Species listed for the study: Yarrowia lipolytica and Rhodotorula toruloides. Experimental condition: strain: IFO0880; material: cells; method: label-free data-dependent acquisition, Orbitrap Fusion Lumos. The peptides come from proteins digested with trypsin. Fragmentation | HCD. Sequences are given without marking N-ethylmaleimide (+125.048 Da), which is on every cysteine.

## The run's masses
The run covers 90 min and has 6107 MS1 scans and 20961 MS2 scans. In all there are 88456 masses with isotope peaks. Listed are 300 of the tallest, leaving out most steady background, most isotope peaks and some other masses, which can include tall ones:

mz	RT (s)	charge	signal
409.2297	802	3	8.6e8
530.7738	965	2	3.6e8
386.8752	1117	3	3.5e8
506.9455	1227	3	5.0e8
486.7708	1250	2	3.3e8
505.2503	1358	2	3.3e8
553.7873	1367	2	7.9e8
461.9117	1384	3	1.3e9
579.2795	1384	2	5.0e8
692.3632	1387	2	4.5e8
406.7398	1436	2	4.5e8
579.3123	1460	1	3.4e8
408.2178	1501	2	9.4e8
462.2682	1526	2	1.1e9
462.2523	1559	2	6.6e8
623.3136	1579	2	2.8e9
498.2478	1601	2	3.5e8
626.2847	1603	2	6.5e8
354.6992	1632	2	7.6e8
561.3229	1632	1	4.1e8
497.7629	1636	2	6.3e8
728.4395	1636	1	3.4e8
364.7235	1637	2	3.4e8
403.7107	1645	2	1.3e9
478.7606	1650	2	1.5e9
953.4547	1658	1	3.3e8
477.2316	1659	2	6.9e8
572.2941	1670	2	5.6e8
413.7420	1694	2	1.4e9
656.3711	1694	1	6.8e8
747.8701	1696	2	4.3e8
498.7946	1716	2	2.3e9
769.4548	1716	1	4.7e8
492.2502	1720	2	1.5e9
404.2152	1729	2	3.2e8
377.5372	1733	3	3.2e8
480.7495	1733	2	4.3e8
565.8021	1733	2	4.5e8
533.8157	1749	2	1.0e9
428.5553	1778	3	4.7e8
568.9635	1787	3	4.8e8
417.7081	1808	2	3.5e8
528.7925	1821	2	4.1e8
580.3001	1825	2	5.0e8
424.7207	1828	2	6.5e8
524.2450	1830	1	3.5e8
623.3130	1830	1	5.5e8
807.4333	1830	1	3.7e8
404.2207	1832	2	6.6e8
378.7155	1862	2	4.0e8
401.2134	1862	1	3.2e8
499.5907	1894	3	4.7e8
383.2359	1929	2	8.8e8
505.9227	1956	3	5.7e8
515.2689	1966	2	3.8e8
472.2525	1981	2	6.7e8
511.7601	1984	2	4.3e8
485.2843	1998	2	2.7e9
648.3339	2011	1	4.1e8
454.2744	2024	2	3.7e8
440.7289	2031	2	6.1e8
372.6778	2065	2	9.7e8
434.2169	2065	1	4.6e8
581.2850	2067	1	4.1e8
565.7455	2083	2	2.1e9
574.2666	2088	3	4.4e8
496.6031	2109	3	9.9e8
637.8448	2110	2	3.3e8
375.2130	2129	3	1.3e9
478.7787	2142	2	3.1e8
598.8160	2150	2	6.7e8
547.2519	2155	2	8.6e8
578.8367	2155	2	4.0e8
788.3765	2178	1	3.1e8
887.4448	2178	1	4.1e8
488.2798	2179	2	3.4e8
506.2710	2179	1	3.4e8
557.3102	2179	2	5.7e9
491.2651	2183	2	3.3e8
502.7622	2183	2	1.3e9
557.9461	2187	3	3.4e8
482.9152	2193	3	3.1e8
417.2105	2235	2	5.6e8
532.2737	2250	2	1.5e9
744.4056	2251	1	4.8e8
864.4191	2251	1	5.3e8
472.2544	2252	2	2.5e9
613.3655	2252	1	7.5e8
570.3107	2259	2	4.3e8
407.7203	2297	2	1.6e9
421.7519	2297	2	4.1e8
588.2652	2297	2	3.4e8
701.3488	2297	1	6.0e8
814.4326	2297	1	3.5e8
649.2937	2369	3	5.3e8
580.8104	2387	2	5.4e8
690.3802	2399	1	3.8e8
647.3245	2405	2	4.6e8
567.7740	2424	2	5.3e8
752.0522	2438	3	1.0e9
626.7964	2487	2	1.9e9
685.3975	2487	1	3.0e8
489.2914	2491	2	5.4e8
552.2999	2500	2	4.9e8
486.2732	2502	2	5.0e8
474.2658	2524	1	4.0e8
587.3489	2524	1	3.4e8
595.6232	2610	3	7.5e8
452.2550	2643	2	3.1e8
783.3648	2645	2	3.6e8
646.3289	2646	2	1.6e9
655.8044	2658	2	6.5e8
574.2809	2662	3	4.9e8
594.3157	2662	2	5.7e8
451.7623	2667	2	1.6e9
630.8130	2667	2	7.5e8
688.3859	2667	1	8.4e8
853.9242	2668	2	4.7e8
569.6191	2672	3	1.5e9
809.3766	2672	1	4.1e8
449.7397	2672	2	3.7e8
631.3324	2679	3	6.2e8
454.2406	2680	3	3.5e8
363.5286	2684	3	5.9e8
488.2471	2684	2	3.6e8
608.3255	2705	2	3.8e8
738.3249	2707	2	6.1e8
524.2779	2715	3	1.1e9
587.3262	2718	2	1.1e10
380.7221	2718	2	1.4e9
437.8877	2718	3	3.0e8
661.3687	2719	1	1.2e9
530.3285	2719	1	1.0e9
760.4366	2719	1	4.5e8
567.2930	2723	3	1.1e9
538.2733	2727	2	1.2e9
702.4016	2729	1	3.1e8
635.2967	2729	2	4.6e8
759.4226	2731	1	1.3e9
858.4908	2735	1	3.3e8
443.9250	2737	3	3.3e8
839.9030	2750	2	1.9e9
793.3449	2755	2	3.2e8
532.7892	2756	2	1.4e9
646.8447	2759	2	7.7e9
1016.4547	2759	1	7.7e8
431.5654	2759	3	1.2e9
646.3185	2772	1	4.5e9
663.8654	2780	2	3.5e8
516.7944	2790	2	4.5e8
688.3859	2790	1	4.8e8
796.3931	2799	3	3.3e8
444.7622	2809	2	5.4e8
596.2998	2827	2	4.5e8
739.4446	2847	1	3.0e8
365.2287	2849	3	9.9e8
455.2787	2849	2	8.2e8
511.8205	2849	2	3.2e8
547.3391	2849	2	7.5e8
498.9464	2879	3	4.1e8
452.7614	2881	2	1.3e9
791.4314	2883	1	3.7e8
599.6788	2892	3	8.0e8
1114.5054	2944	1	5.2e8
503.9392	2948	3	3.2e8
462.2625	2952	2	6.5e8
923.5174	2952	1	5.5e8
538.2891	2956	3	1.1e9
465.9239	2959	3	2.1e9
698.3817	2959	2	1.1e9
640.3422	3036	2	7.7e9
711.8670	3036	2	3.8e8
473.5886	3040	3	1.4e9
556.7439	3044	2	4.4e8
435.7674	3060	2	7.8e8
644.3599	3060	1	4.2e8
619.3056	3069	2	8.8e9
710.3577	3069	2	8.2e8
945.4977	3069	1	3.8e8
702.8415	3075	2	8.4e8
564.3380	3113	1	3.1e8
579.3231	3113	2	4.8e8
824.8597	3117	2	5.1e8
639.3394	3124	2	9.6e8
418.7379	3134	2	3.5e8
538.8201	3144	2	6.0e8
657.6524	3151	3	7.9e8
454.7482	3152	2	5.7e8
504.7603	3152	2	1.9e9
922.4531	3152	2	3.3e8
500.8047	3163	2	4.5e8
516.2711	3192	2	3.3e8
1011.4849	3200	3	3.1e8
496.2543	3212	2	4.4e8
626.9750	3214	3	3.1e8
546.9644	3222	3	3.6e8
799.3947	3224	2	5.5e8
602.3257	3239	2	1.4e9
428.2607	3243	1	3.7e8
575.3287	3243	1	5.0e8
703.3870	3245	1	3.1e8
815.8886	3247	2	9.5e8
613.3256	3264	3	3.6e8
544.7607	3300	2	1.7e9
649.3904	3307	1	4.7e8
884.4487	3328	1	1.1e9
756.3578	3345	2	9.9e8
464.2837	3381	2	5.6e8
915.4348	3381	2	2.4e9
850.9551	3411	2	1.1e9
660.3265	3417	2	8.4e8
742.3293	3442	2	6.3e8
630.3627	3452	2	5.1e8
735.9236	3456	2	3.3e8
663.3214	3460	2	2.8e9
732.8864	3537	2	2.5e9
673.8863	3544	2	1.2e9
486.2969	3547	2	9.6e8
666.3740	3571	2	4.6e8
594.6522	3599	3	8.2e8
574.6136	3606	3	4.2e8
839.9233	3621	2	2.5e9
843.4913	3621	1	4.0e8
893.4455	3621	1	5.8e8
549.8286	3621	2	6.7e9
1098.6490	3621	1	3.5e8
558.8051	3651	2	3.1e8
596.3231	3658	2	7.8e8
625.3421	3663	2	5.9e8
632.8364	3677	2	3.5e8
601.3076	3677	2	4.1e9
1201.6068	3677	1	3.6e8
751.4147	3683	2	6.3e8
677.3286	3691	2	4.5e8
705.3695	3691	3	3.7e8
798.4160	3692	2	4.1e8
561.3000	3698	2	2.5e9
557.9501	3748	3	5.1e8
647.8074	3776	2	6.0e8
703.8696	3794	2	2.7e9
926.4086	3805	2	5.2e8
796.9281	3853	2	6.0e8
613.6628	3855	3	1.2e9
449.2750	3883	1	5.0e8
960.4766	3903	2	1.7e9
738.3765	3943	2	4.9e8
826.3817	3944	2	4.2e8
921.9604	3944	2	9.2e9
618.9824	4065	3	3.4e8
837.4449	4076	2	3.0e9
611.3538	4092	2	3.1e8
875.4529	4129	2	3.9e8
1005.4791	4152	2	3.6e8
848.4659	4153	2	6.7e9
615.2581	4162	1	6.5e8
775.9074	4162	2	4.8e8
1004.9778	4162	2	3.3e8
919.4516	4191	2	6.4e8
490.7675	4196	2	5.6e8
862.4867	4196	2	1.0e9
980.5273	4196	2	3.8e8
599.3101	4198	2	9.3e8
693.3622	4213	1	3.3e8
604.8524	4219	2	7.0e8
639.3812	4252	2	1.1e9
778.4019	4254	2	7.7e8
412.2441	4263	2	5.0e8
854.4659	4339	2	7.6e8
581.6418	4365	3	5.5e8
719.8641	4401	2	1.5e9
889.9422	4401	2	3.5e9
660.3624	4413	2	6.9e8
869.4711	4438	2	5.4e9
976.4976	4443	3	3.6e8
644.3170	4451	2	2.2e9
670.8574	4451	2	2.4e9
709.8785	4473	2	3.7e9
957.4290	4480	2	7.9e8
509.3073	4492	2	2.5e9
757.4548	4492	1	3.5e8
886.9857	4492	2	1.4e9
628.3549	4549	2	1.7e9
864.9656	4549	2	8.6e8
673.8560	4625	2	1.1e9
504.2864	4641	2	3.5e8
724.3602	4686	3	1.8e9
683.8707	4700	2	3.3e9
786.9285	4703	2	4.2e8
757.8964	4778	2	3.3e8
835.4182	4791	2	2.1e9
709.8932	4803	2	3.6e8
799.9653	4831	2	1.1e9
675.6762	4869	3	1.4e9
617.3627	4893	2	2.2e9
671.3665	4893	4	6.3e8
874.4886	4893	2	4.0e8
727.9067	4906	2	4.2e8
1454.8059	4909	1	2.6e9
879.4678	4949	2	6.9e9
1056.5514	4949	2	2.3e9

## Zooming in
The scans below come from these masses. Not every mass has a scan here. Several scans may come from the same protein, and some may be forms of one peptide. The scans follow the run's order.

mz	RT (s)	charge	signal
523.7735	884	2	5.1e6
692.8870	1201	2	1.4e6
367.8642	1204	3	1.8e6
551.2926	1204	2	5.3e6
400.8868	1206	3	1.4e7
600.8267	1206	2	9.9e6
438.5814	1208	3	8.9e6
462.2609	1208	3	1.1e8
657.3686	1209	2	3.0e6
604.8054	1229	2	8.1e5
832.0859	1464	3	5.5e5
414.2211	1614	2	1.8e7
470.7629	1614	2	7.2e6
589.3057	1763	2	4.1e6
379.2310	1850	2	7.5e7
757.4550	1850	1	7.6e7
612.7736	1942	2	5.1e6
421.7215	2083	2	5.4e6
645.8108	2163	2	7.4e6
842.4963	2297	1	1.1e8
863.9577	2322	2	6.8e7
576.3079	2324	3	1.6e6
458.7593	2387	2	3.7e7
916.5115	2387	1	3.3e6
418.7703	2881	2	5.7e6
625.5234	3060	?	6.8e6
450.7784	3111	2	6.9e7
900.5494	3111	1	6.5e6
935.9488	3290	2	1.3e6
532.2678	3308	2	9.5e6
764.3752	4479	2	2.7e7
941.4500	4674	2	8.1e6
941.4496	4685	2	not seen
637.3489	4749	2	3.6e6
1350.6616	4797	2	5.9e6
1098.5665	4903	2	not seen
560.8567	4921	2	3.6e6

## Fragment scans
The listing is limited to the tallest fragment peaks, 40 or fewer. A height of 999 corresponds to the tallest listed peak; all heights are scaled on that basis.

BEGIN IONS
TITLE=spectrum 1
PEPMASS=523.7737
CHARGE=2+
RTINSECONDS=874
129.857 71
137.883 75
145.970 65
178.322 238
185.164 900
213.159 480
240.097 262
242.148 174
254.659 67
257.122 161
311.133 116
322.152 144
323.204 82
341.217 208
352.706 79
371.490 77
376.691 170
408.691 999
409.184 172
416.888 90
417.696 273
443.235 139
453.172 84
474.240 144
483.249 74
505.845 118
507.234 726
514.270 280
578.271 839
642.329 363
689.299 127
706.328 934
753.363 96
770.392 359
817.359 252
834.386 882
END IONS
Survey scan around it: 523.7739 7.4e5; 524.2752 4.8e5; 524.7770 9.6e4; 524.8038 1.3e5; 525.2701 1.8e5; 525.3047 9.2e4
Ion assignments: a2 (185.164), b2 (213.159), int(LQ) (242.148), int(QQ) (257.122), y2 (322.152), b3-18 (323.204), b3 (341.217), y7-17^2+ (409.184), y7^2+ (417.696), y4-64 (443.235), y8^2+ (474.240), y4 (507.234), y5-64 (514.270), y5 (578.271), y6-64 (642.329), y6-17 (689.299), y6 (706.328), y7-64 (770.392), y7-17 (817.359), y7 (834.386)
Shortlist:
1. VLQQAGQM[+15.9949]R (prob. 99%)

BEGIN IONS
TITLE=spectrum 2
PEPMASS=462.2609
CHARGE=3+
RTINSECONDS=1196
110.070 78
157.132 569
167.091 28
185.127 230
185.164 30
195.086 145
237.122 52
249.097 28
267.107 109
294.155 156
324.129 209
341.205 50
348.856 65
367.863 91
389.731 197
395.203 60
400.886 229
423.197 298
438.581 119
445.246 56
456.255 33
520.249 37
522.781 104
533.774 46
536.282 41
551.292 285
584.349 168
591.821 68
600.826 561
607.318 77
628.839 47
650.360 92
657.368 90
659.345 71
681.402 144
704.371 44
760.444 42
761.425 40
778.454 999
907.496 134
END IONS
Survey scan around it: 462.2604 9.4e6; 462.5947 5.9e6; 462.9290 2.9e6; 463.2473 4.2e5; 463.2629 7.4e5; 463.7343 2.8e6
Ion assignments: imm(H) (110.070), a2 (157.132), int(GH-28) (167.091), b2 (185.127), int(GH) (195.086), int(HE-18) (249.097), int(HE) (267.107), int(VGH) (294.155), int(GHE) (324.129), y6^2+ (341.205), y10^3+ (367.863), y7^2+ (389.731), y11^3+ (400.886), int(VGHE) (423.197), y12^3+ (438.581), y8-18^2+ (445.246), precursor-18^3+ (456.255), y9^2+ (522.781), y10^2+ (551.292), y5 (584.349), y11-18^2+ (591.821), y11^2+ (600.826), b6 (607.318), y12^2+ (657.368), y6 (681.402), b7 (704.371), y7-18 (760.444), y7-17 (761.425), y7 (778.454), y8 (907.496)
Shortlist:
1. ALVGHEPPPRPSK (prob. 99%)

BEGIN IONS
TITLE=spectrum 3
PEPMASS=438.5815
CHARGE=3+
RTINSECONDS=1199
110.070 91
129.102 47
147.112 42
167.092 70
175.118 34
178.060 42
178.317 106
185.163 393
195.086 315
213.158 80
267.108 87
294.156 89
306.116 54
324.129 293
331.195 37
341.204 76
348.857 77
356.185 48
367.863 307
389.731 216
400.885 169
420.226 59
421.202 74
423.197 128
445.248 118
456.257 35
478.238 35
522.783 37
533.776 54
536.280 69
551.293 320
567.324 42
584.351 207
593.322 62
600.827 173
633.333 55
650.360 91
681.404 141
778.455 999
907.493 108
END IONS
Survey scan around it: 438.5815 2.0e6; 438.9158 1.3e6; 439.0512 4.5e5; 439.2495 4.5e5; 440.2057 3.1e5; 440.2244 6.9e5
Relative to scan 2, this peptide measures about 71.04 Da lighter. The two peak together, so the shorter may have broken off the longer in the ion source. Recurring here: that scan's y7, y7^2+, y8, y9^2+, y10^2+, y10^3+, y11^2+ and y11^3+. Shifted by that mass: that scan's b6 to 536.280 (b5 here), b7 to 633.333 (b6 here).
Ion assignments: imm(H) (110.070), y1-18 (129.102), y1 (147.112), int(GH-28) (167.092), a2 (185.163), int(GH) (195.086), b2 (213.158), int(HE) (267.108), int(VGH) (294.156), int(GHE-18) (306.116), int(GHE) (324.129), y3 (331.195), y6^2+ (341.204), y9^3+ (348.857), y10^3+ (367.863), y7^2+ (389.731), y11^3+ (400.885), int(VGHE) (423.197), y8-18^2+ (445.248), y9^2+ (522.783), b5 (536.280), y10^2+ (551.293), y5-17 (567.324), y5 (584.351), y11^2+ (600.827), b6 (633.333), y6 (681.404), y7 (778.455), y8 (907.493)
Shortlist:
1. LVGHEPPPRPSK (prob. 99%)

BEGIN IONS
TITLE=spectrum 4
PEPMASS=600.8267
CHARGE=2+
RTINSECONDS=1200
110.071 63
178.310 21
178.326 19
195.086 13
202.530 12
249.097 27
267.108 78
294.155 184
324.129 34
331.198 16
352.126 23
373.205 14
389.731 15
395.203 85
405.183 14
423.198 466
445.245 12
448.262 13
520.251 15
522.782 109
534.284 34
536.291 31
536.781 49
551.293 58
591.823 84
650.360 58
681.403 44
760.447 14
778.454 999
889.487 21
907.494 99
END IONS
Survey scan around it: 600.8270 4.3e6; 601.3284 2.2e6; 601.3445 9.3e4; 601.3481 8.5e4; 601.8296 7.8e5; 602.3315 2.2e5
Against scan 3, this peptide measures about 113.08 Da lighter. The two peak together, so the shorter may have broken off the longer in the ion source. Shared peaks include that scan's y3, y6, y7, y7^2+, y8, y9^2+ and y10^2+. Shifted by that mass: scan 3's b5 to 423.198 (b4 here), b6 to 520.251 (b5 here).
Ion assignments: imm(H) (110.071), int(GH) (195.086), int(HE-18) (249.097), int(HE) (267.108), b3 (294.155), int(GHE) (324.129), y3 (331.198), y7^2+ (389.731), a4 (395.203), b4-18 (405.183), b4 (423.198), y8-18^2+ (445.245), int(PPPR) (448.262), b5 (520.251), y9^2+ (522.782), y10^2+ (551.293), precursor-18^2+ (591.823), y6 (681.403), y7-18 (760.447), y7 (778.454), y8-18 (889.487), y8 (907.494)
Shortlist:
1. VGHEPPPRPSK (prob. 99%)

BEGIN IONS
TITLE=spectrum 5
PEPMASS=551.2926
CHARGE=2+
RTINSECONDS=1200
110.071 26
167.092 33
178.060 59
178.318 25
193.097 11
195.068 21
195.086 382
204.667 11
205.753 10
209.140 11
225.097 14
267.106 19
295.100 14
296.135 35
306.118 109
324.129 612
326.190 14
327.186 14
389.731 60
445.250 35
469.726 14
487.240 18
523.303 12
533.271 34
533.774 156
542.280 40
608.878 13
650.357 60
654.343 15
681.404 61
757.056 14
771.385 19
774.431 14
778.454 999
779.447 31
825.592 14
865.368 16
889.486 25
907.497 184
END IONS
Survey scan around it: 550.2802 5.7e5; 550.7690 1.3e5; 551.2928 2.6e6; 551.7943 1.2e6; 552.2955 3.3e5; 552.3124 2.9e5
Relative to scan 4, the neutral mass is about 99.07 Da lighter. Recurring here: scan 4's y6, y7, y7^2+ and y8. Moved by the same mass: that scan's b3 to 195.086 (b2 here), b4 to 324.129 (b3 here).
Ion assignments: imm(H) (110.071), a2 (167.092), b2 (195.086), int(HE) (267.106), a3 (296.135), b3-18 (306.118), b3 (324.129), y7^2+ (389.731), y8-18^2+ (445.250), b9-17^2+ (469.726), y6 (681.404), b7 (771.385), y7 (778.454), y8-18 (889.486), y8 (907.497)
Shortlist:
1. GHEPPPRPSK (prob. 85%)

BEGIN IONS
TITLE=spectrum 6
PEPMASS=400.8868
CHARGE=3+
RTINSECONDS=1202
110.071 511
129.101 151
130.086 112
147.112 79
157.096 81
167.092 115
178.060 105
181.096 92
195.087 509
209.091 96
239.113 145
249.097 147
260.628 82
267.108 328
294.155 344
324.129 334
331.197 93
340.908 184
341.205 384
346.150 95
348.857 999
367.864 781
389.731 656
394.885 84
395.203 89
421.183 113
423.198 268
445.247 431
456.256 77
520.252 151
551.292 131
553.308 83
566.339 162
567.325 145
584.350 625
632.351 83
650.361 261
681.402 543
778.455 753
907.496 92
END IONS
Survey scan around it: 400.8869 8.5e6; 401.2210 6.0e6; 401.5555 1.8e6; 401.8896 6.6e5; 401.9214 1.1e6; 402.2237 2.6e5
The same neutral mass as scan 4, in a different charge state and at about the same time. Shared peaks include scan 4's b4, b5, y3, y6, y7, y7^2+, y8 and y10^2+.
Ion assignments: imm(H) (110.071), a2 (129.101), y1-17 (130.086), y1 (147.112), b2 (157.096), int(GH-28) (167.092), int(GH) (195.087), int(HE-28) (239.113), int(HE-18) (249.097), b5^2+ (260.628), int(HE) (267.108), b3 (294.155), int(GHE) (324.129), y3 (331.197), y6^2+ (341.205), y9^3+ (348.857), y10^3+ (367.864), y7^2+ (389.731), precursor-18^3+ (394.885), a4 (395.203), int(GHEP) (421.183), b4 (423.198), y8-18^2+ (445.247), b5 (520.252), y10^2+ (551.292), y5-18 (566.339), y5-17 (567.325), y5 (584.350), int(PPPRPS) (632.351), y6 (681.402), y7 (778.455), y8 (907.496)
Shortlist:
1. VGHEPPPRPSK (prob. 99%)

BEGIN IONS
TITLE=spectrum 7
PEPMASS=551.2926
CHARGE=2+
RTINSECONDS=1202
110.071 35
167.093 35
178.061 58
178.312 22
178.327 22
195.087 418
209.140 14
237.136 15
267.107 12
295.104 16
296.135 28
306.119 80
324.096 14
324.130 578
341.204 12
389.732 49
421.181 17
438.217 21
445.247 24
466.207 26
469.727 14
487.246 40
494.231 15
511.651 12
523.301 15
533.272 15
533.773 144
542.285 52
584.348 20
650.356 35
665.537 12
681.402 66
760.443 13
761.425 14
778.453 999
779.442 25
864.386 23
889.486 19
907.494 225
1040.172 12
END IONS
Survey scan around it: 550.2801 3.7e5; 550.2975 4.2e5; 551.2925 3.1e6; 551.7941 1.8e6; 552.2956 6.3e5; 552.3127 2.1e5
The same precursor as scan 5 and at about the same time. Shared peaks include scan 5's b2, b3, y6, y7, y7^2+ and y8.
Ion assignments: imm(H) (110.071), a2 (167.093), b2 (195.087), int(HE) (267.107), a3 (296.135), b3-18 (306.119), b3 (324.130), y6^2+ (341.204), y7^2+ (389.732), b4 (421.181), y8-18^2+ (445.247), b9-17^2+ (469.727), precursor-18^2+ (542.285), y5 (584.348), y6 (681.402), y7-18 (760.443), y7-17 (761.425), y7 (778.453), y8-18 (889.486), y8 (907.494)
Shortlist:
1. GHEPPPRPSK (prob. 90%)

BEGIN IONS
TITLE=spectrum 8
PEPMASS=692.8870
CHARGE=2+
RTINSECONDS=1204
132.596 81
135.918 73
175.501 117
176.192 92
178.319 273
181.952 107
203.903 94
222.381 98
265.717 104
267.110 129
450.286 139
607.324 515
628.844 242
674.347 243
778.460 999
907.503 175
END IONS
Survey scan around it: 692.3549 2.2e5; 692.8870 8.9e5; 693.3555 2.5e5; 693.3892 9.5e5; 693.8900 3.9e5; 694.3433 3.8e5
The same neutral mass as scan 2, at another charge and at about the same time. Recurring here: that scan's b6, y7 and y8.
Ion assignments: int(HE) (267.110), b6 (607.324), y7 (778.460), y8 (907.503)
Shortlist:
1. ALVGHEPPPRPSK (prob. 60%)

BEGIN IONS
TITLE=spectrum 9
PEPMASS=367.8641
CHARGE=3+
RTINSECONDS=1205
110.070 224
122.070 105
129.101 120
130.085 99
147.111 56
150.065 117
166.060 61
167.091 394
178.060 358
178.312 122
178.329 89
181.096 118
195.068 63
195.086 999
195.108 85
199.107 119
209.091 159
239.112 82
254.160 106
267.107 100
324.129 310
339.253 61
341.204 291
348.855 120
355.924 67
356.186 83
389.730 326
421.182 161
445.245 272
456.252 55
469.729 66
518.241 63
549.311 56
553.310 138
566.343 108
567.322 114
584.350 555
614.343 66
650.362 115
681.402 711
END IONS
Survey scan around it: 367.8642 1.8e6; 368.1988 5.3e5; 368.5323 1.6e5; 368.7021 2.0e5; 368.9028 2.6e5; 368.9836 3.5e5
The same neutral mass as scan 5, at another charge and at about the same time. Shared peaks include scan 5's b2, b3, y6 and y7^2+.
Ion assignments: imm(H) (110.070), y1-18 (129.101), y1-17 (130.085), y1 (147.111), a2 (167.091), b2 (195.086), int(HE-28) (239.112), int(PR) (254.160), int(HE) (267.107), b3 (324.129), y6^2+ (341.204), y9^3+ (348.855), y7^2+ (389.730), b4 (421.182), y8-18^2+ (445.245), b9-17^2+ (469.729), b5 (518.241), y5-18 (566.343), y5-17 (567.322), y5 (584.350), y6 (681.402)
Shortlist:
1. GHEPPPRPSK (prob. 99%)

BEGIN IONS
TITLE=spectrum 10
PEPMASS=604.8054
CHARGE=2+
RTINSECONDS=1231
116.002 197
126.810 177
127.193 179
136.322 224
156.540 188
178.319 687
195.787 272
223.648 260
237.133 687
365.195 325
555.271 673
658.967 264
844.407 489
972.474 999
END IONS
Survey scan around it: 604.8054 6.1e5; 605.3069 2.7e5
Ion assignments: b2 (237.133), b3 (365.195), y9^2+ (555.271), y7 (844.407), y8 (972.474)
Shortlist:
1. VHQFYTSAQK (prob. 90%)

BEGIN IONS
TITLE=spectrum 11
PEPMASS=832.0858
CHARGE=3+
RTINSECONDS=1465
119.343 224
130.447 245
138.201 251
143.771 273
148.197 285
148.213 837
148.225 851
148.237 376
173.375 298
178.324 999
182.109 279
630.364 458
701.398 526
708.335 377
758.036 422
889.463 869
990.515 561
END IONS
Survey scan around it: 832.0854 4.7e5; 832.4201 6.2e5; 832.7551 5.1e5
Ion assignments: y8 (630.364), y9 (701.398), y11 (889.463), y12 (990.515)
Shortlist:
1. LRAQQQASTGSTSTSTSTAAGGGGLAK (prob. 60%)

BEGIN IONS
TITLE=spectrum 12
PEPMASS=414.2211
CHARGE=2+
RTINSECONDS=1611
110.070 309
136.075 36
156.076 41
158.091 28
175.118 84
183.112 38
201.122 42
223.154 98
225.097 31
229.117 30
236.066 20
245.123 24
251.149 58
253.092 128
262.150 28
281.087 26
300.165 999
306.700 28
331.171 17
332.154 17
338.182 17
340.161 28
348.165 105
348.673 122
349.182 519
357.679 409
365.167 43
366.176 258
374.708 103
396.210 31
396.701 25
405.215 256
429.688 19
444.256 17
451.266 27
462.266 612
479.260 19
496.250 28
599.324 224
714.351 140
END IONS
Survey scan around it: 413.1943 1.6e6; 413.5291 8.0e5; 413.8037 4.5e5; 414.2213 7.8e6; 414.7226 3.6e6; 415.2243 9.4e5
Ion assignments: imm(H) (110.070), y1-17 (158.091), y1 (175.118), a2 (201.122), int(HI-28) (223.154), int(DH-28) (225.097), b2 (229.117), y2-17 (245.123), int(HI) (251.149), int(DH) (253.092), y2 (262.150), y5^2+ (300.165), y3-18 (331.171), y3-17 (332.154), a3 (338.182), b3-18 (348.165), y6-18^2+ (348.673), y3 (349.182), y6^2+ (357.679), b3 (366.176), precursor-18^2+ (405.215), y4-18 (444.256), a4 (451.266), y4 (462.266), b4 (479.260), y5 (599.324), y6 (714.351)
Shortlist:
1. LDHISSR (prob. 99%)

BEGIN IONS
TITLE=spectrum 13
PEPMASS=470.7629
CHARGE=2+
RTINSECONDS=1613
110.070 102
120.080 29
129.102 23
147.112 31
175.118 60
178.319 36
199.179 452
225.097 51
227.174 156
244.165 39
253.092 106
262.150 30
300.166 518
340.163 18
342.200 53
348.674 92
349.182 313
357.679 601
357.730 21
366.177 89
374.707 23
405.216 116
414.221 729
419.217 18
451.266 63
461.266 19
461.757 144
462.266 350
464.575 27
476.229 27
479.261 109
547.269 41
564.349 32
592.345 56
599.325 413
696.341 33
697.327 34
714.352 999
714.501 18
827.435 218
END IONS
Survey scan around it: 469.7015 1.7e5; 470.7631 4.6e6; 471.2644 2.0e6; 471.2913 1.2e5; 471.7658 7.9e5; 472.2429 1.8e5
Relative to scan 12, the neutral mass is about 113.08 Da heavier. The two peak together, so the shorter may have broken off the longer in the ion source. Shared peaks include that scan's y1, y2, y3, y4, y5, y5^2+, y6 and y6^2+. Moved by the same mass: scan 12's b2 to 342.200 (b3 here), b3 to 479.261 (b4 here), b4 to 592.345 (b5 here).
Ion assignments: imm(H) (110.070), y1 (175.118), a2 (199.179), int(DH-28) (225.097), b2 (227.174), int(DH) (253.092), y2 (262.150), y5^2+ (300.166), b3 (342.200), y6-18^2+ (348.674), y3 (349.182), y6^2+ (357.679), int(LDH) (366.177), y7-18^2+ (405.216), y7^2+ (414.221), a4 (451.266), precursor-18^2+ (461.757), y4 (462.266), b4 (479.261), a5 (564.349), b5 (592.345), y5 (599.325), y6-18 (696.341), y6-17 (697.327), y6 (714.352), y7 (827.435)
Shortlist:
1. ILDHISSR (prob. 99%)

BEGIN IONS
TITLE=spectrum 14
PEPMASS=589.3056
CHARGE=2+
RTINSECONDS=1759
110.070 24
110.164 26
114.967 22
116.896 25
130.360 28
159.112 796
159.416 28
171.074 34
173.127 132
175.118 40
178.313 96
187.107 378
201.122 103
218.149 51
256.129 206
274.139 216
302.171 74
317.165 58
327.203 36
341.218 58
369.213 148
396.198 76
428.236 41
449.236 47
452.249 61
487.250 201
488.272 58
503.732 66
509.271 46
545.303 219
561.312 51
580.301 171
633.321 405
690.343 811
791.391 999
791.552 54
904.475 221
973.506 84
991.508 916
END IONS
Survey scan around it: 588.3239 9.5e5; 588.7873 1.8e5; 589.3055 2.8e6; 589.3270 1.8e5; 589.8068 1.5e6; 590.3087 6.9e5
Ion assignments: a2 (159.112), int(SL-28) (173.127), b2 (187.107), int(SL) (201.122), b3-18 (256.129), b3 (274.139), int(SLT) (302.171), y7^2+ (317.165), b4-18 (369.213), y9^2+ (396.198), y5 (449.236), y11-18^2+ (487.250), b5 (488.272), precursor-18^2+ (580.301), y7 (633.321), y8 (690.343), y9 (791.391), y10 (904.475), y11 (991.508)
Shortlist:
1. SVSLTGPSSSAGK (prob. 99%)

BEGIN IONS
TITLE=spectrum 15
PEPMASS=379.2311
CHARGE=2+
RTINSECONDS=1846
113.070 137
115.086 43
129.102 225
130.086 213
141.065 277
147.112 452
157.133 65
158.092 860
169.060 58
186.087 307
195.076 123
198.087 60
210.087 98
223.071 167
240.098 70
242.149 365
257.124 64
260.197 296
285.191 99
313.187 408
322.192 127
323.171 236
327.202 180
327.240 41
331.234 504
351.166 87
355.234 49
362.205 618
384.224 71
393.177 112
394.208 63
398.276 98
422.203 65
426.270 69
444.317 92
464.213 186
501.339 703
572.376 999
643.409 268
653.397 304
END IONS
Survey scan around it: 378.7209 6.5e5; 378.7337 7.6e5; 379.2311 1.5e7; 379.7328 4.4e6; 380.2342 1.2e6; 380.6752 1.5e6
Ion assignments: y1-18 (129.102), y1-17 (130.086), y1 (147.112), a2 (158.092), b2-17 (169.060), b2 (186.087), b3-17 (240.098), int(AGL) (242.149), b3 (257.124), y2 (260.197), int(AAGL) (313.187), y3 (331.234), int(GLAI) (355.234), y4 (444.317), y5 (501.339), y6 (572.376), y7 (643.409)
Shortlist:
1. NAAGLAIK (prob. 99%)

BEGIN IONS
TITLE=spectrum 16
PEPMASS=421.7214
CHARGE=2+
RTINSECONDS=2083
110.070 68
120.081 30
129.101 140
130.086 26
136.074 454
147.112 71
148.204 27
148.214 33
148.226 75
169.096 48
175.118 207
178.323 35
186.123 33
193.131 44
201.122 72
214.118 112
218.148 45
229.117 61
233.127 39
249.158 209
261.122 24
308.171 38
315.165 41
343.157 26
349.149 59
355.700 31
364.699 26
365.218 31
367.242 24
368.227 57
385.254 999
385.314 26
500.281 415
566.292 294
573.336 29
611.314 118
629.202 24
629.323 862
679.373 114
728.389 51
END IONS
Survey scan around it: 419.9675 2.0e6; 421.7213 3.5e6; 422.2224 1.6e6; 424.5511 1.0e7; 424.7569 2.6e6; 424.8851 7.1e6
Ion assignments: y1 (175.118), a3 (186.123), int(VE-28) (201.122), b3 (214.118), int(VE) (229.117), y5^2+ (315.165), b4 (343.157), y6^2+ (364.699), y3-18 (367.242), y3-17 (368.227), y3 (385.254), y4 (500.281), y5-18 (611.314), y5 (629.323), y6 (728.389)
Shortlist:
1. GGVEDPLR (prob. 90%)

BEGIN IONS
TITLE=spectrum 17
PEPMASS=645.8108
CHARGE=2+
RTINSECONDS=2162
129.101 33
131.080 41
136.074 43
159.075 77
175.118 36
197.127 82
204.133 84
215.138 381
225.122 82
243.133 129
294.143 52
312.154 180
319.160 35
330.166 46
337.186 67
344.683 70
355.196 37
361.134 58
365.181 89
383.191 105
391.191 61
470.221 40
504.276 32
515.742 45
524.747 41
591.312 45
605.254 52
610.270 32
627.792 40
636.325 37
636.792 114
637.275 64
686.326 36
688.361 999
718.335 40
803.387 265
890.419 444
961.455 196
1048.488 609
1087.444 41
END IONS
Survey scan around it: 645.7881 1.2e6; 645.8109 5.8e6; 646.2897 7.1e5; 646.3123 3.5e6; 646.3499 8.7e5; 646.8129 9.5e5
Ion assignments: int(SA-28) (131.080), int(SA) (159.075), y1 (175.118), a2 (215.138), b2-18 (225.122), b2 (243.133), b3-18 (312.154), b3 (330.166), y6^2+ (344.683), int(SASD) (361.134), b4-18 (383.191), y3 (391.191), b5-18 (470.221), y4 (504.276), y10-18^2+ (515.742), y10^2+ (524.747), y5 (591.312), y6 (688.361), y7 (803.387), y8 (890.419), y9 (961.455), y10 (1048.488)
Shortlist:
1. ELSASDPSLSER (prob. 99%)

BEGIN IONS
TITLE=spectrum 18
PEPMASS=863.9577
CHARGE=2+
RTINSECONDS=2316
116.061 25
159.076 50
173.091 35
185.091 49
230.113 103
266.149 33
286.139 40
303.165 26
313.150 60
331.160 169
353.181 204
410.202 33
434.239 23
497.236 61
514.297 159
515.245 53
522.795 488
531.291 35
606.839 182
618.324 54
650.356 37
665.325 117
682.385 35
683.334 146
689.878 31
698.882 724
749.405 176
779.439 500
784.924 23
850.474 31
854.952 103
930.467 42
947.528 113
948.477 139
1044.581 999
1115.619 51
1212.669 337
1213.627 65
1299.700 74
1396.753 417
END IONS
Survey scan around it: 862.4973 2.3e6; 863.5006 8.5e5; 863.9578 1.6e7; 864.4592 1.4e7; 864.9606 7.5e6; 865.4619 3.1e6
Ion assignments: b2 (159.076), int(AT) (173.091), int(PS) (185.091), b3 (230.113), int(PAP) (266.149), int(TPS) (286.139), a4 (303.165), b4-18 (313.150), b4 (331.160), int(PSPA) (353.181), b5-18 (410.202), int(PAPPA) (434.239), b6-18 (497.236), y5 (514.297), b6 (515.245), y11^2+ (522.795), int(PAPPAP) (531.291), y13^2+ (606.839), y14^2+ (650.356), b8-18 (665.325), y7 (682.385), b8 (683.334), y15-18^2+ (689.878), y15^2+ (698.882), y16^2+ (749.405), y8 (779.439), y17^2+ (784.924), y9 (850.474), precursor-18^2+ (854.952), b11-18 (930.467), y10 (947.528), b11 (948.477), y11 (1044.581), y12 (1115.619), y13 (1212.669), b14 (1213.627), y14 (1299.700), y15 (1396.753)
Shortlist:
1. SAATPSPAPPAPPAPAAQK (prob. 99%)

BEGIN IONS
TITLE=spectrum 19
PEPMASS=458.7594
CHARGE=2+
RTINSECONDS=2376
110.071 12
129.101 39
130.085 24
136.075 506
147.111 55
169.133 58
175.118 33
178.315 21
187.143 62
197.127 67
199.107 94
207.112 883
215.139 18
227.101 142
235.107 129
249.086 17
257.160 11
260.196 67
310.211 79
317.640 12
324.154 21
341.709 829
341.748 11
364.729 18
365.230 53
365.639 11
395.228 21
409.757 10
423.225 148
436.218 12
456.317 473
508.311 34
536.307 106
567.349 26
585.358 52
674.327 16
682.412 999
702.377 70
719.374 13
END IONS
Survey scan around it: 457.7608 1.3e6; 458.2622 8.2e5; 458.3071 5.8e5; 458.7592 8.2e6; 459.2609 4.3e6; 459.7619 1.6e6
Ion assignments: y1-18 (129.101), y1-17 (130.085), imm(Y) (136.075), y1 (147.111), int(PV-28) (169.133), int(PV) (197.127), int(PE-28) (199.107), a2 (207.112), int(PE) (227.101), b2 (235.107), y2 (260.196), int(PVI) (310.211), int(PEP) (324.154), y6^2+ (341.709), int(PEPV) (423.225), y4 (456.317), int(PEPVI) (536.307), y5-18 (567.349), y5 (585.358), y6 (682.412)
Shortlist:
1. AYPEPVIK (prob. 99%)

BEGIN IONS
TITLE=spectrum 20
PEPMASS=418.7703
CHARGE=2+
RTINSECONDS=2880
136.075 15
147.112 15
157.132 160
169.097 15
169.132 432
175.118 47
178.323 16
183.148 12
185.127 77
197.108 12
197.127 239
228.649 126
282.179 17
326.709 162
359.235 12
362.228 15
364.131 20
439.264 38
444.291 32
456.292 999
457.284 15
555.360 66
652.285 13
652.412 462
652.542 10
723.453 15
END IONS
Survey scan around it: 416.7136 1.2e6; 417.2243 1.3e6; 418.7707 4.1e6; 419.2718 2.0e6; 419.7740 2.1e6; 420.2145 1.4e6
Ion assignments: a2 (157.132), int(AP) (169.097), int(PV-28) (169.132), y1 (175.118), b2 (185.127), int(PV) (197.127), y4^2+ (228.649), b3 (282.179), y6^2+ (326.709), y3 (359.235), y7^2+ (362.228), y4-17 (439.264), y4 (456.292), y5 (555.360), y6 (652.412), y7 (723.453)
Shortlist:
1. LAPVPALR (prob. 99%)

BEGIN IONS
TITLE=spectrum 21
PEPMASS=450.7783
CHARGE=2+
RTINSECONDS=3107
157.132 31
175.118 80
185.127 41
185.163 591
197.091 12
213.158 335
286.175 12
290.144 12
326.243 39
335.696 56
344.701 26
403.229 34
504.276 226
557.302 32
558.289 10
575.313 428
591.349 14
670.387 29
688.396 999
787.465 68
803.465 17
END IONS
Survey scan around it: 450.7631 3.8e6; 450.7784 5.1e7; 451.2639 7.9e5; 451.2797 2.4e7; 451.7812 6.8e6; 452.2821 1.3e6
Ion assignments: int(IA-28) (157.132), y1 (175.118), int(IA) (185.127), a2 (185.163), b2 (213.158), int(IAT) (286.175), y2 (290.144), b3 (326.243), y6-18^2+ (335.696), y6^2+ (344.701), y3 (403.229), y4 (504.276), y5-18 (557.302), y5-17 (558.289), y5 (575.313), y6-18 (670.387), y6 (688.396), y7 (787.465)
Shortlist:
1. LVIATLDR (prob. 99%)

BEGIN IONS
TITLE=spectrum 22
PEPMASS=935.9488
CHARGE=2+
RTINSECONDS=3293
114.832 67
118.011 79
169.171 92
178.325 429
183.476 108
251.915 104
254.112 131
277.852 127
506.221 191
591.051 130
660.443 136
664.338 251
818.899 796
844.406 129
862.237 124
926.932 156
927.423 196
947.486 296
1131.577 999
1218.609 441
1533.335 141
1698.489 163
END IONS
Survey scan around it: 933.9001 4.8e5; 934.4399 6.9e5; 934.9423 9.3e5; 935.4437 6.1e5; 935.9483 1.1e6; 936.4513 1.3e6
Ion assignments: no assignments
Shortlist: no peptide assigned

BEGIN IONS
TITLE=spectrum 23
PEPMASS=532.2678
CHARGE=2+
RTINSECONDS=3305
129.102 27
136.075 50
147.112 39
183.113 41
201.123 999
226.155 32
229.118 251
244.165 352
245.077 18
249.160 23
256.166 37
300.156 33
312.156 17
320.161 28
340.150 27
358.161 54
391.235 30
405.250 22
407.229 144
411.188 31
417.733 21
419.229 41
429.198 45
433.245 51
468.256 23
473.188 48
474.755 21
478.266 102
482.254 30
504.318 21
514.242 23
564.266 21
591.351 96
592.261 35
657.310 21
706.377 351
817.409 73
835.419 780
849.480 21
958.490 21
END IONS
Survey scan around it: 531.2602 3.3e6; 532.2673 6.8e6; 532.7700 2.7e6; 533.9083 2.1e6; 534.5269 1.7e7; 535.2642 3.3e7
Ion assignments: y1-18 (129.102), imm(Y) (136.075), y1 (147.112), a2 (201.123), y2-18 (226.155), b2 (229.118), y2 (244.165), int(ED) (245.077), int(DLA) (300.156), b3-18 (340.150), b3 (358.161), y3 (407.229), int(EDLA) (429.198), b4 (473.188), y8^2+ (474.755), y4 (478.266), y5 (591.351), b6 (657.310), y6 (706.377), y7-18 (817.409), y7 (835.419)
Shortlist:
1. DLEDLAYPK (prob. 99%)

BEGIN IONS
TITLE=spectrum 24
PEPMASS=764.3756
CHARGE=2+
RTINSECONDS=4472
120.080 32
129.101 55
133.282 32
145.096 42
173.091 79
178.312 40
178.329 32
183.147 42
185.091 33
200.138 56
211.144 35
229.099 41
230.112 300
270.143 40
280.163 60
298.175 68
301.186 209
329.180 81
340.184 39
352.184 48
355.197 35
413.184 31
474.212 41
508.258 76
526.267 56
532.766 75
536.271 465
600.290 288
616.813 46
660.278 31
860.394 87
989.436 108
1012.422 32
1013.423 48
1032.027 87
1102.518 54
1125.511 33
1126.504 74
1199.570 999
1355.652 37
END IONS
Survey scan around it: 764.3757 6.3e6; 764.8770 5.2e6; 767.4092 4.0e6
Ion assignments: a2 (145.096), b2 (173.091), int(PL-28) (183.147), int(PL) (211.144), b3 (230.112), a4 (301.186), b4 (329.180), int(PLE) (340.184), y3 (474.212), y10^2+ (600.290), y5 (660.278), y7 (860.394), y8 (989.436), y9 (1102.518), y10 (1199.570), y12 (1355.652)
Shortlist:
1. TAGVPLESLADACR (prob. 99%)

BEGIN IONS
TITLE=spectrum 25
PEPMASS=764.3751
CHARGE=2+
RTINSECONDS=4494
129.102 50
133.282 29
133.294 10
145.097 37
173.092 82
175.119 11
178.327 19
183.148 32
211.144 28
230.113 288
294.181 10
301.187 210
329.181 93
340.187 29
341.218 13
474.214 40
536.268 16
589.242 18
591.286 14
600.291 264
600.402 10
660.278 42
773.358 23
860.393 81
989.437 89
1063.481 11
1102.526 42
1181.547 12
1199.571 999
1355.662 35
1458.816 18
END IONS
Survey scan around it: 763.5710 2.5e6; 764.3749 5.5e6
The same precursor as scan 24 and at about the same time. The peaks in common include that scan's y3, y5, y7, y8, y9, y10, y10^2+ and y12.
Ion assignments: a2 (145.097), b2 (173.092), y1 (175.119), int(PL-28) (183.148), int(PL) (211.144), b3 (230.113), a4 (301.187), b4 (329.181), int(PLE) (340.187), y3 (474.214), y4 (589.242), y10-18^2+ (591.286), y10^2+ (600.291), y5 (660.278), y6 (773.358), y7 (860.393), y8 (989.437), y9 (1102.526), y10 (1199.571), y12 (1355.662)
Shortlist:
1. TAGVPLESLADACR (prob. 99%)

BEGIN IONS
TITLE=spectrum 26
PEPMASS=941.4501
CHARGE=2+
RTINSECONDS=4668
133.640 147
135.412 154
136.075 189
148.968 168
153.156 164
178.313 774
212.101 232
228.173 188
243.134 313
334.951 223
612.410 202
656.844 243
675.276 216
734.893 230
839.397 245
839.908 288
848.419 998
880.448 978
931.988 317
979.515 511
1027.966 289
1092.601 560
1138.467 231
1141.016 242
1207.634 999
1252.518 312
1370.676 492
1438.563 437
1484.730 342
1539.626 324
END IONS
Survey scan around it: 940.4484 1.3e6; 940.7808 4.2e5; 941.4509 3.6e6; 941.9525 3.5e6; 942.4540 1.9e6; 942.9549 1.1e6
Ion assignments: imm(Y) (136.075), int(PN) (212.101), b6 (675.276), y14-17^2+ (839.908), y14^2+ (848.419), y7 (880.448), y8 (979.515), y9 (1092.601), y10 (1207.634), y11 (1370.676), y12 (1484.730)
Shortlist:
1. ADPNNYDLVDYVNTLR (prob. 90%)

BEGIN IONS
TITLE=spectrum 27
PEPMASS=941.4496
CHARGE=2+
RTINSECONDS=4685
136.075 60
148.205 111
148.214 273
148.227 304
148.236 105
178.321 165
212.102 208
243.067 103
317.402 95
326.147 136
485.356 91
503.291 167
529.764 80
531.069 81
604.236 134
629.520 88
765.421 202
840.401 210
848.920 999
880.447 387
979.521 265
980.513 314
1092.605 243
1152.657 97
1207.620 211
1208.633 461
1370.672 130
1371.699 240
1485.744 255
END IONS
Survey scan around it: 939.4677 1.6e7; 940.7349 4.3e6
Same precursor as scan 26 and at about the same time. Recurring here: scan 26's y7, y8, y9, y10 and y11.
Ion assignments: imm(Y) (136.075), int(PNN) (326.147), y4 (503.291), int(PNNYD) (604.236), y6 (765.421), y7 (880.447), y8 (979.521), y9 (1092.605), y10 (1207.620), y11 (1370.672)
Shortlist:
1. ADPNNYDLVDYVNTLR (prob. 90%)

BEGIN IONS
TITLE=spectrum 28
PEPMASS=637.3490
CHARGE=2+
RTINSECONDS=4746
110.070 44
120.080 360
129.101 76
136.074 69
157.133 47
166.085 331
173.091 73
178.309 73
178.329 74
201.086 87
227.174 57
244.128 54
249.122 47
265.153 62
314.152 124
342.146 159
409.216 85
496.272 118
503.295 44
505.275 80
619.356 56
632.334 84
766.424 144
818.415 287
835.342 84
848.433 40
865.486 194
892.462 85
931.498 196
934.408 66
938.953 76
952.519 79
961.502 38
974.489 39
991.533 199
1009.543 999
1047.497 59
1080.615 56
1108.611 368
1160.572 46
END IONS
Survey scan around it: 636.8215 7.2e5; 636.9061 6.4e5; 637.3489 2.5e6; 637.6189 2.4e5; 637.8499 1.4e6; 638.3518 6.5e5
Ion assignments: imm(H) (110.070), imm(F) (120.080), y1 (166.085), int(VSG) (244.128), y2 (265.153), b4 (409.216), b10-18^2+ (496.272), b10^2+ (505.275), b6 (619.356), b7 (766.424), b8 (865.486), b9 (952.519), b10-18 (991.533), b10 (1009.543), a11 (1080.615), b11 (1108.611)
Shortlist:
1. LSAHPIFVSGVF (prob. 99%)

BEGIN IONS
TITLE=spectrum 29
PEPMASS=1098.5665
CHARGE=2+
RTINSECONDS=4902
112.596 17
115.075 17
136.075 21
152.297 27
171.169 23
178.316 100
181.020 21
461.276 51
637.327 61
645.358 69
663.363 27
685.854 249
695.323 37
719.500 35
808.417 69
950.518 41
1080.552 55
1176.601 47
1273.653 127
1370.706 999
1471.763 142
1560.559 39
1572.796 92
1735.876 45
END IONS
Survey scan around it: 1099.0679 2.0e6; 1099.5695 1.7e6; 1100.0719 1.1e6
Ion assignments: imm(Y) (136.075), b4 (461.276), y12^2+ (637.327), y13^2+ (685.854), b7-18 (808.417), y9 (950.518), y11 (1176.601), y12 (1273.653), y13 (1370.706), y14 (1471.763), y15 (1572.796), y16 (1735.876)
Shortlist:
1. LLYAYTTPPPESALTAFANR (prob. 90%)

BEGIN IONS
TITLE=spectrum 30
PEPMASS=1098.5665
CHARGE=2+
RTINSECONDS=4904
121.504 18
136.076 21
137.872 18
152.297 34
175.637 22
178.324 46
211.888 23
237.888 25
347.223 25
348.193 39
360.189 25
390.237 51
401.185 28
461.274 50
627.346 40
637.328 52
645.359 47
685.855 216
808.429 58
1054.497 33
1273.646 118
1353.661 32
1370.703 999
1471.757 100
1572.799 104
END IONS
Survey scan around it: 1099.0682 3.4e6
Same precursor as scan 29 and at about the same time. The peaks in common include scan 29's b4, y12, y12^2+, y13, y13^2+, y14 and y15.
Ion assignments: imm(Y) (136.076), int(LYA) (348.193), b3 (390.237), b4 (461.274), y12^2+ (637.328), y13^2+ (685.855), b7-18 (808.429), y12 (1273.646), y13 (1370.703), y14 (1471.757), y15 (1572.799)
Shortlist:
1. LLYAYTTPPPESALTAFANR (prob. 90%)

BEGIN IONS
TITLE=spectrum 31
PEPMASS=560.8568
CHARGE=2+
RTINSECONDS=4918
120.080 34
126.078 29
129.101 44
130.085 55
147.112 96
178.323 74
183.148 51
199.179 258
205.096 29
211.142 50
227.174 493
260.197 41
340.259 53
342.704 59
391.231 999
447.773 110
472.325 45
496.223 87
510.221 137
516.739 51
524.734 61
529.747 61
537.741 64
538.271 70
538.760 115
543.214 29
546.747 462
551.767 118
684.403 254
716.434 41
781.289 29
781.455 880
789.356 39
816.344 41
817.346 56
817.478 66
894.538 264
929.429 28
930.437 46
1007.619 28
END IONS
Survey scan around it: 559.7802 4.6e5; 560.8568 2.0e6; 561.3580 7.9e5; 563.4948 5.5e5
Ion assignments: int(LP-28) (183.148), a2 (199.179), int(LP) (211.142), b2 (227.174), b3 (340.259), y6^2+ (342.704), y7^2+ (391.231), y8^2+ (447.773), y4 (472.325), y6 (684.403), y7 (781.455), y8 (894.538), y9 (1007.619)
Shortlist:
1. ILLPPDLLAR (prob. 90%)

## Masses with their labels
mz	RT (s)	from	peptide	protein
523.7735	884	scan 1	VLQQAGQM[+15.9949]R	Importin-95 (A0A2S9ZZB5)
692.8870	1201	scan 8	ALVGHEPPPRPSK (uncertain)	Large ribosomal subunit protein mL44 (A0A0K3CD55), if the peptide is right
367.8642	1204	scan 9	GHEPPPRPSK	Large ribosomal subunit protein mL44 (A0A0K3CD55)
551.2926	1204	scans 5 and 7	GHEPPPRPSK	Large ribosomal subunit protein mL44 (A0A0K3CD55)
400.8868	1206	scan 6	VGHEPPPRPSK	Large ribosomal subunit protein mL44 (A0A0K3CD55)
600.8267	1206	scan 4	VGHEPPPRPSK	Large ribosomal subunit protein mL44 (A0A0K3CD55)
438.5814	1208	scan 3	LVGHEPPPRPSK	Large ribosomal subunit protein mL44 (A0A0K3CD55)
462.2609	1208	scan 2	ALVGHEPPPRPSK	Large ribosomal subunit protein mL44 (A0A0K3CD55)
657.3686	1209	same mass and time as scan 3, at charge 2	LVGHEPPPRPSK	Large ribosomal subunit protein mL44 (A0A0K3CD55)
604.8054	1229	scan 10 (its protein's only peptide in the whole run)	VHQFYTSAQK	RHTO0S06e07778g2_1 (A0A061AW83) (rests on one peptide)
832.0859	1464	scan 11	LRAQQQASTGSTSTSTSTAAGGGGLAK (uncertain)	Protein kinase domain-containing protein (A0A0K3CQ70), if the peptide is right
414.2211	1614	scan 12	LDHISSR	Splicing factor YJU2 (A0A0K3CB15)
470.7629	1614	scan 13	ILDHISSR	Splicing factor YJU2 (A0A0K3CB15)
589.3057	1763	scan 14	SVSLTGPSSSAGK	Protein kinase domain-containing protein (A0A0K3CQ70)
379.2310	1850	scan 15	NAAGLAIK	Importin-95 (A0A2S9ZZB5)
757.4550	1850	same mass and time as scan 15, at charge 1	NAAGLAIK	Importin-95 (A0A2S9ZZB5)
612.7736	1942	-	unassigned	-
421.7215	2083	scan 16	GGVEDPLR	Zinc finger, C2H2-type domain containing protein, transcription factor (A0A511KKR7)
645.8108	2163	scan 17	ELSASDPSLSER	Zinc finger, C2H2-type domain containing protein, transcription factor (A0A511KKR7)
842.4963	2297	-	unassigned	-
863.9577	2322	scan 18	SAATPSPAPPAPPAPAAQK	Actin cytoskeleton-regulatory complex protein SLA1 (A0A0K3C6B2)
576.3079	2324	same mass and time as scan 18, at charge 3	SAATPSPAPPAPPAPAAQK	Actin cytoskeleton-regulatory complex protein SLA1 (A0A0K3C6B2)
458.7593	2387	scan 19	AYPEPVIK	Small ribosomal subunit protein mS29 (A0A2T0A3E7)
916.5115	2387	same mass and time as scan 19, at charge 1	AYPEPVIK	Small ribosomal subunit protein mS29 (A0A2T0A3E7)
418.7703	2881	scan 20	LAPVPALR	Actin cytoskeleton-regulatory complex protein SLA1 (A0A0K3C6B2)
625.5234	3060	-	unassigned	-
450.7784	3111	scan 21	LVIATLDR	Importin-95 (A0A2S9ZZB5)
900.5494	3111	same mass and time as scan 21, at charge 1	LVIATLDR	Importin-95 (A0A2S9ZZB5)
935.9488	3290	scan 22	unassigned	-
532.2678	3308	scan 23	DLEDLAYPK	RHTO0S14e03356g1_1 (A0A061BBU2)
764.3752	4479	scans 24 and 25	TAGVPLESLADACR	a variant or close relative of RHTO0S14e03356g1_1 (A0A061BBU2)
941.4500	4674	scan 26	ADPNNYDLVDYVNTLR	Importin-95 (A0A2S9ZZB5)
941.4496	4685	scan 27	ADPNNYDLVDYVNTLR	Importin-95 (A0A2S9ZZB5)
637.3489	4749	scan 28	LSAHPIFVSGVF	Large ribosomal subunit protein mL44 (A0A0K3CD55)
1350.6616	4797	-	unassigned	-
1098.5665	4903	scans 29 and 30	LLYAYTTPPPESALTAFANR	Large ribosomal subunit protein mL44 (A0A0K3CD55)
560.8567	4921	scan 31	ILLPPDLLAR	Zinc finger, C2H2-type domain containing protein, transcription factor (A0A511KKR7)

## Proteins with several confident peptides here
- Scans 1, 15, 21, 26 and 27: 4 peptides of Importin-95 (AAT19DRAFT_10624, A0A2S9ZZB5). These scans cover residues 55-62, 541-548 and 728-752 of its 865 residues.
- Scans 2, 3, 4, 5, 6, 7, 9, 28, 29 and 30: 6 peptides of Large ribosomal subunit protein mL44 (FGENESH: predicted gene_4.149, A0A0K3CD55). These scans cover residues 128-147, 283-295 and 434-445 of its 510 residues. Scan 8 may belong here too.
- Scans 12 and 13: 2 peptides of Splicing factor YJU2 (FGENESH: predicted gene_5.350, A0A0K3CB15). These scans cover residues 175-182 of its 323 residues.
- Scans 16, 17 and 31: 3 peptides of Zinc finger, C2H2-type domain containing protein, transcription factor (Rt10032_c11g4483, A0A511KKR7). These scans cover residues 491-498, 569-580 and 905-914 of its 2392 residues.
- Scans 18 and 20: 2 peptides of Actin cytoskeleton-regulatory complex protein SLA1 (FGENESH: predicted gene_2.249, A0A0K3C6B2). These scans cover residues 66-73 and 361-379 of its 1270 residues.
- Scans 23, 24 and 25: 2 peptides of RHTO0S14e03356g1_1 (RHTO0S_14e03356g, A0A061BBU2) or of its close relatives.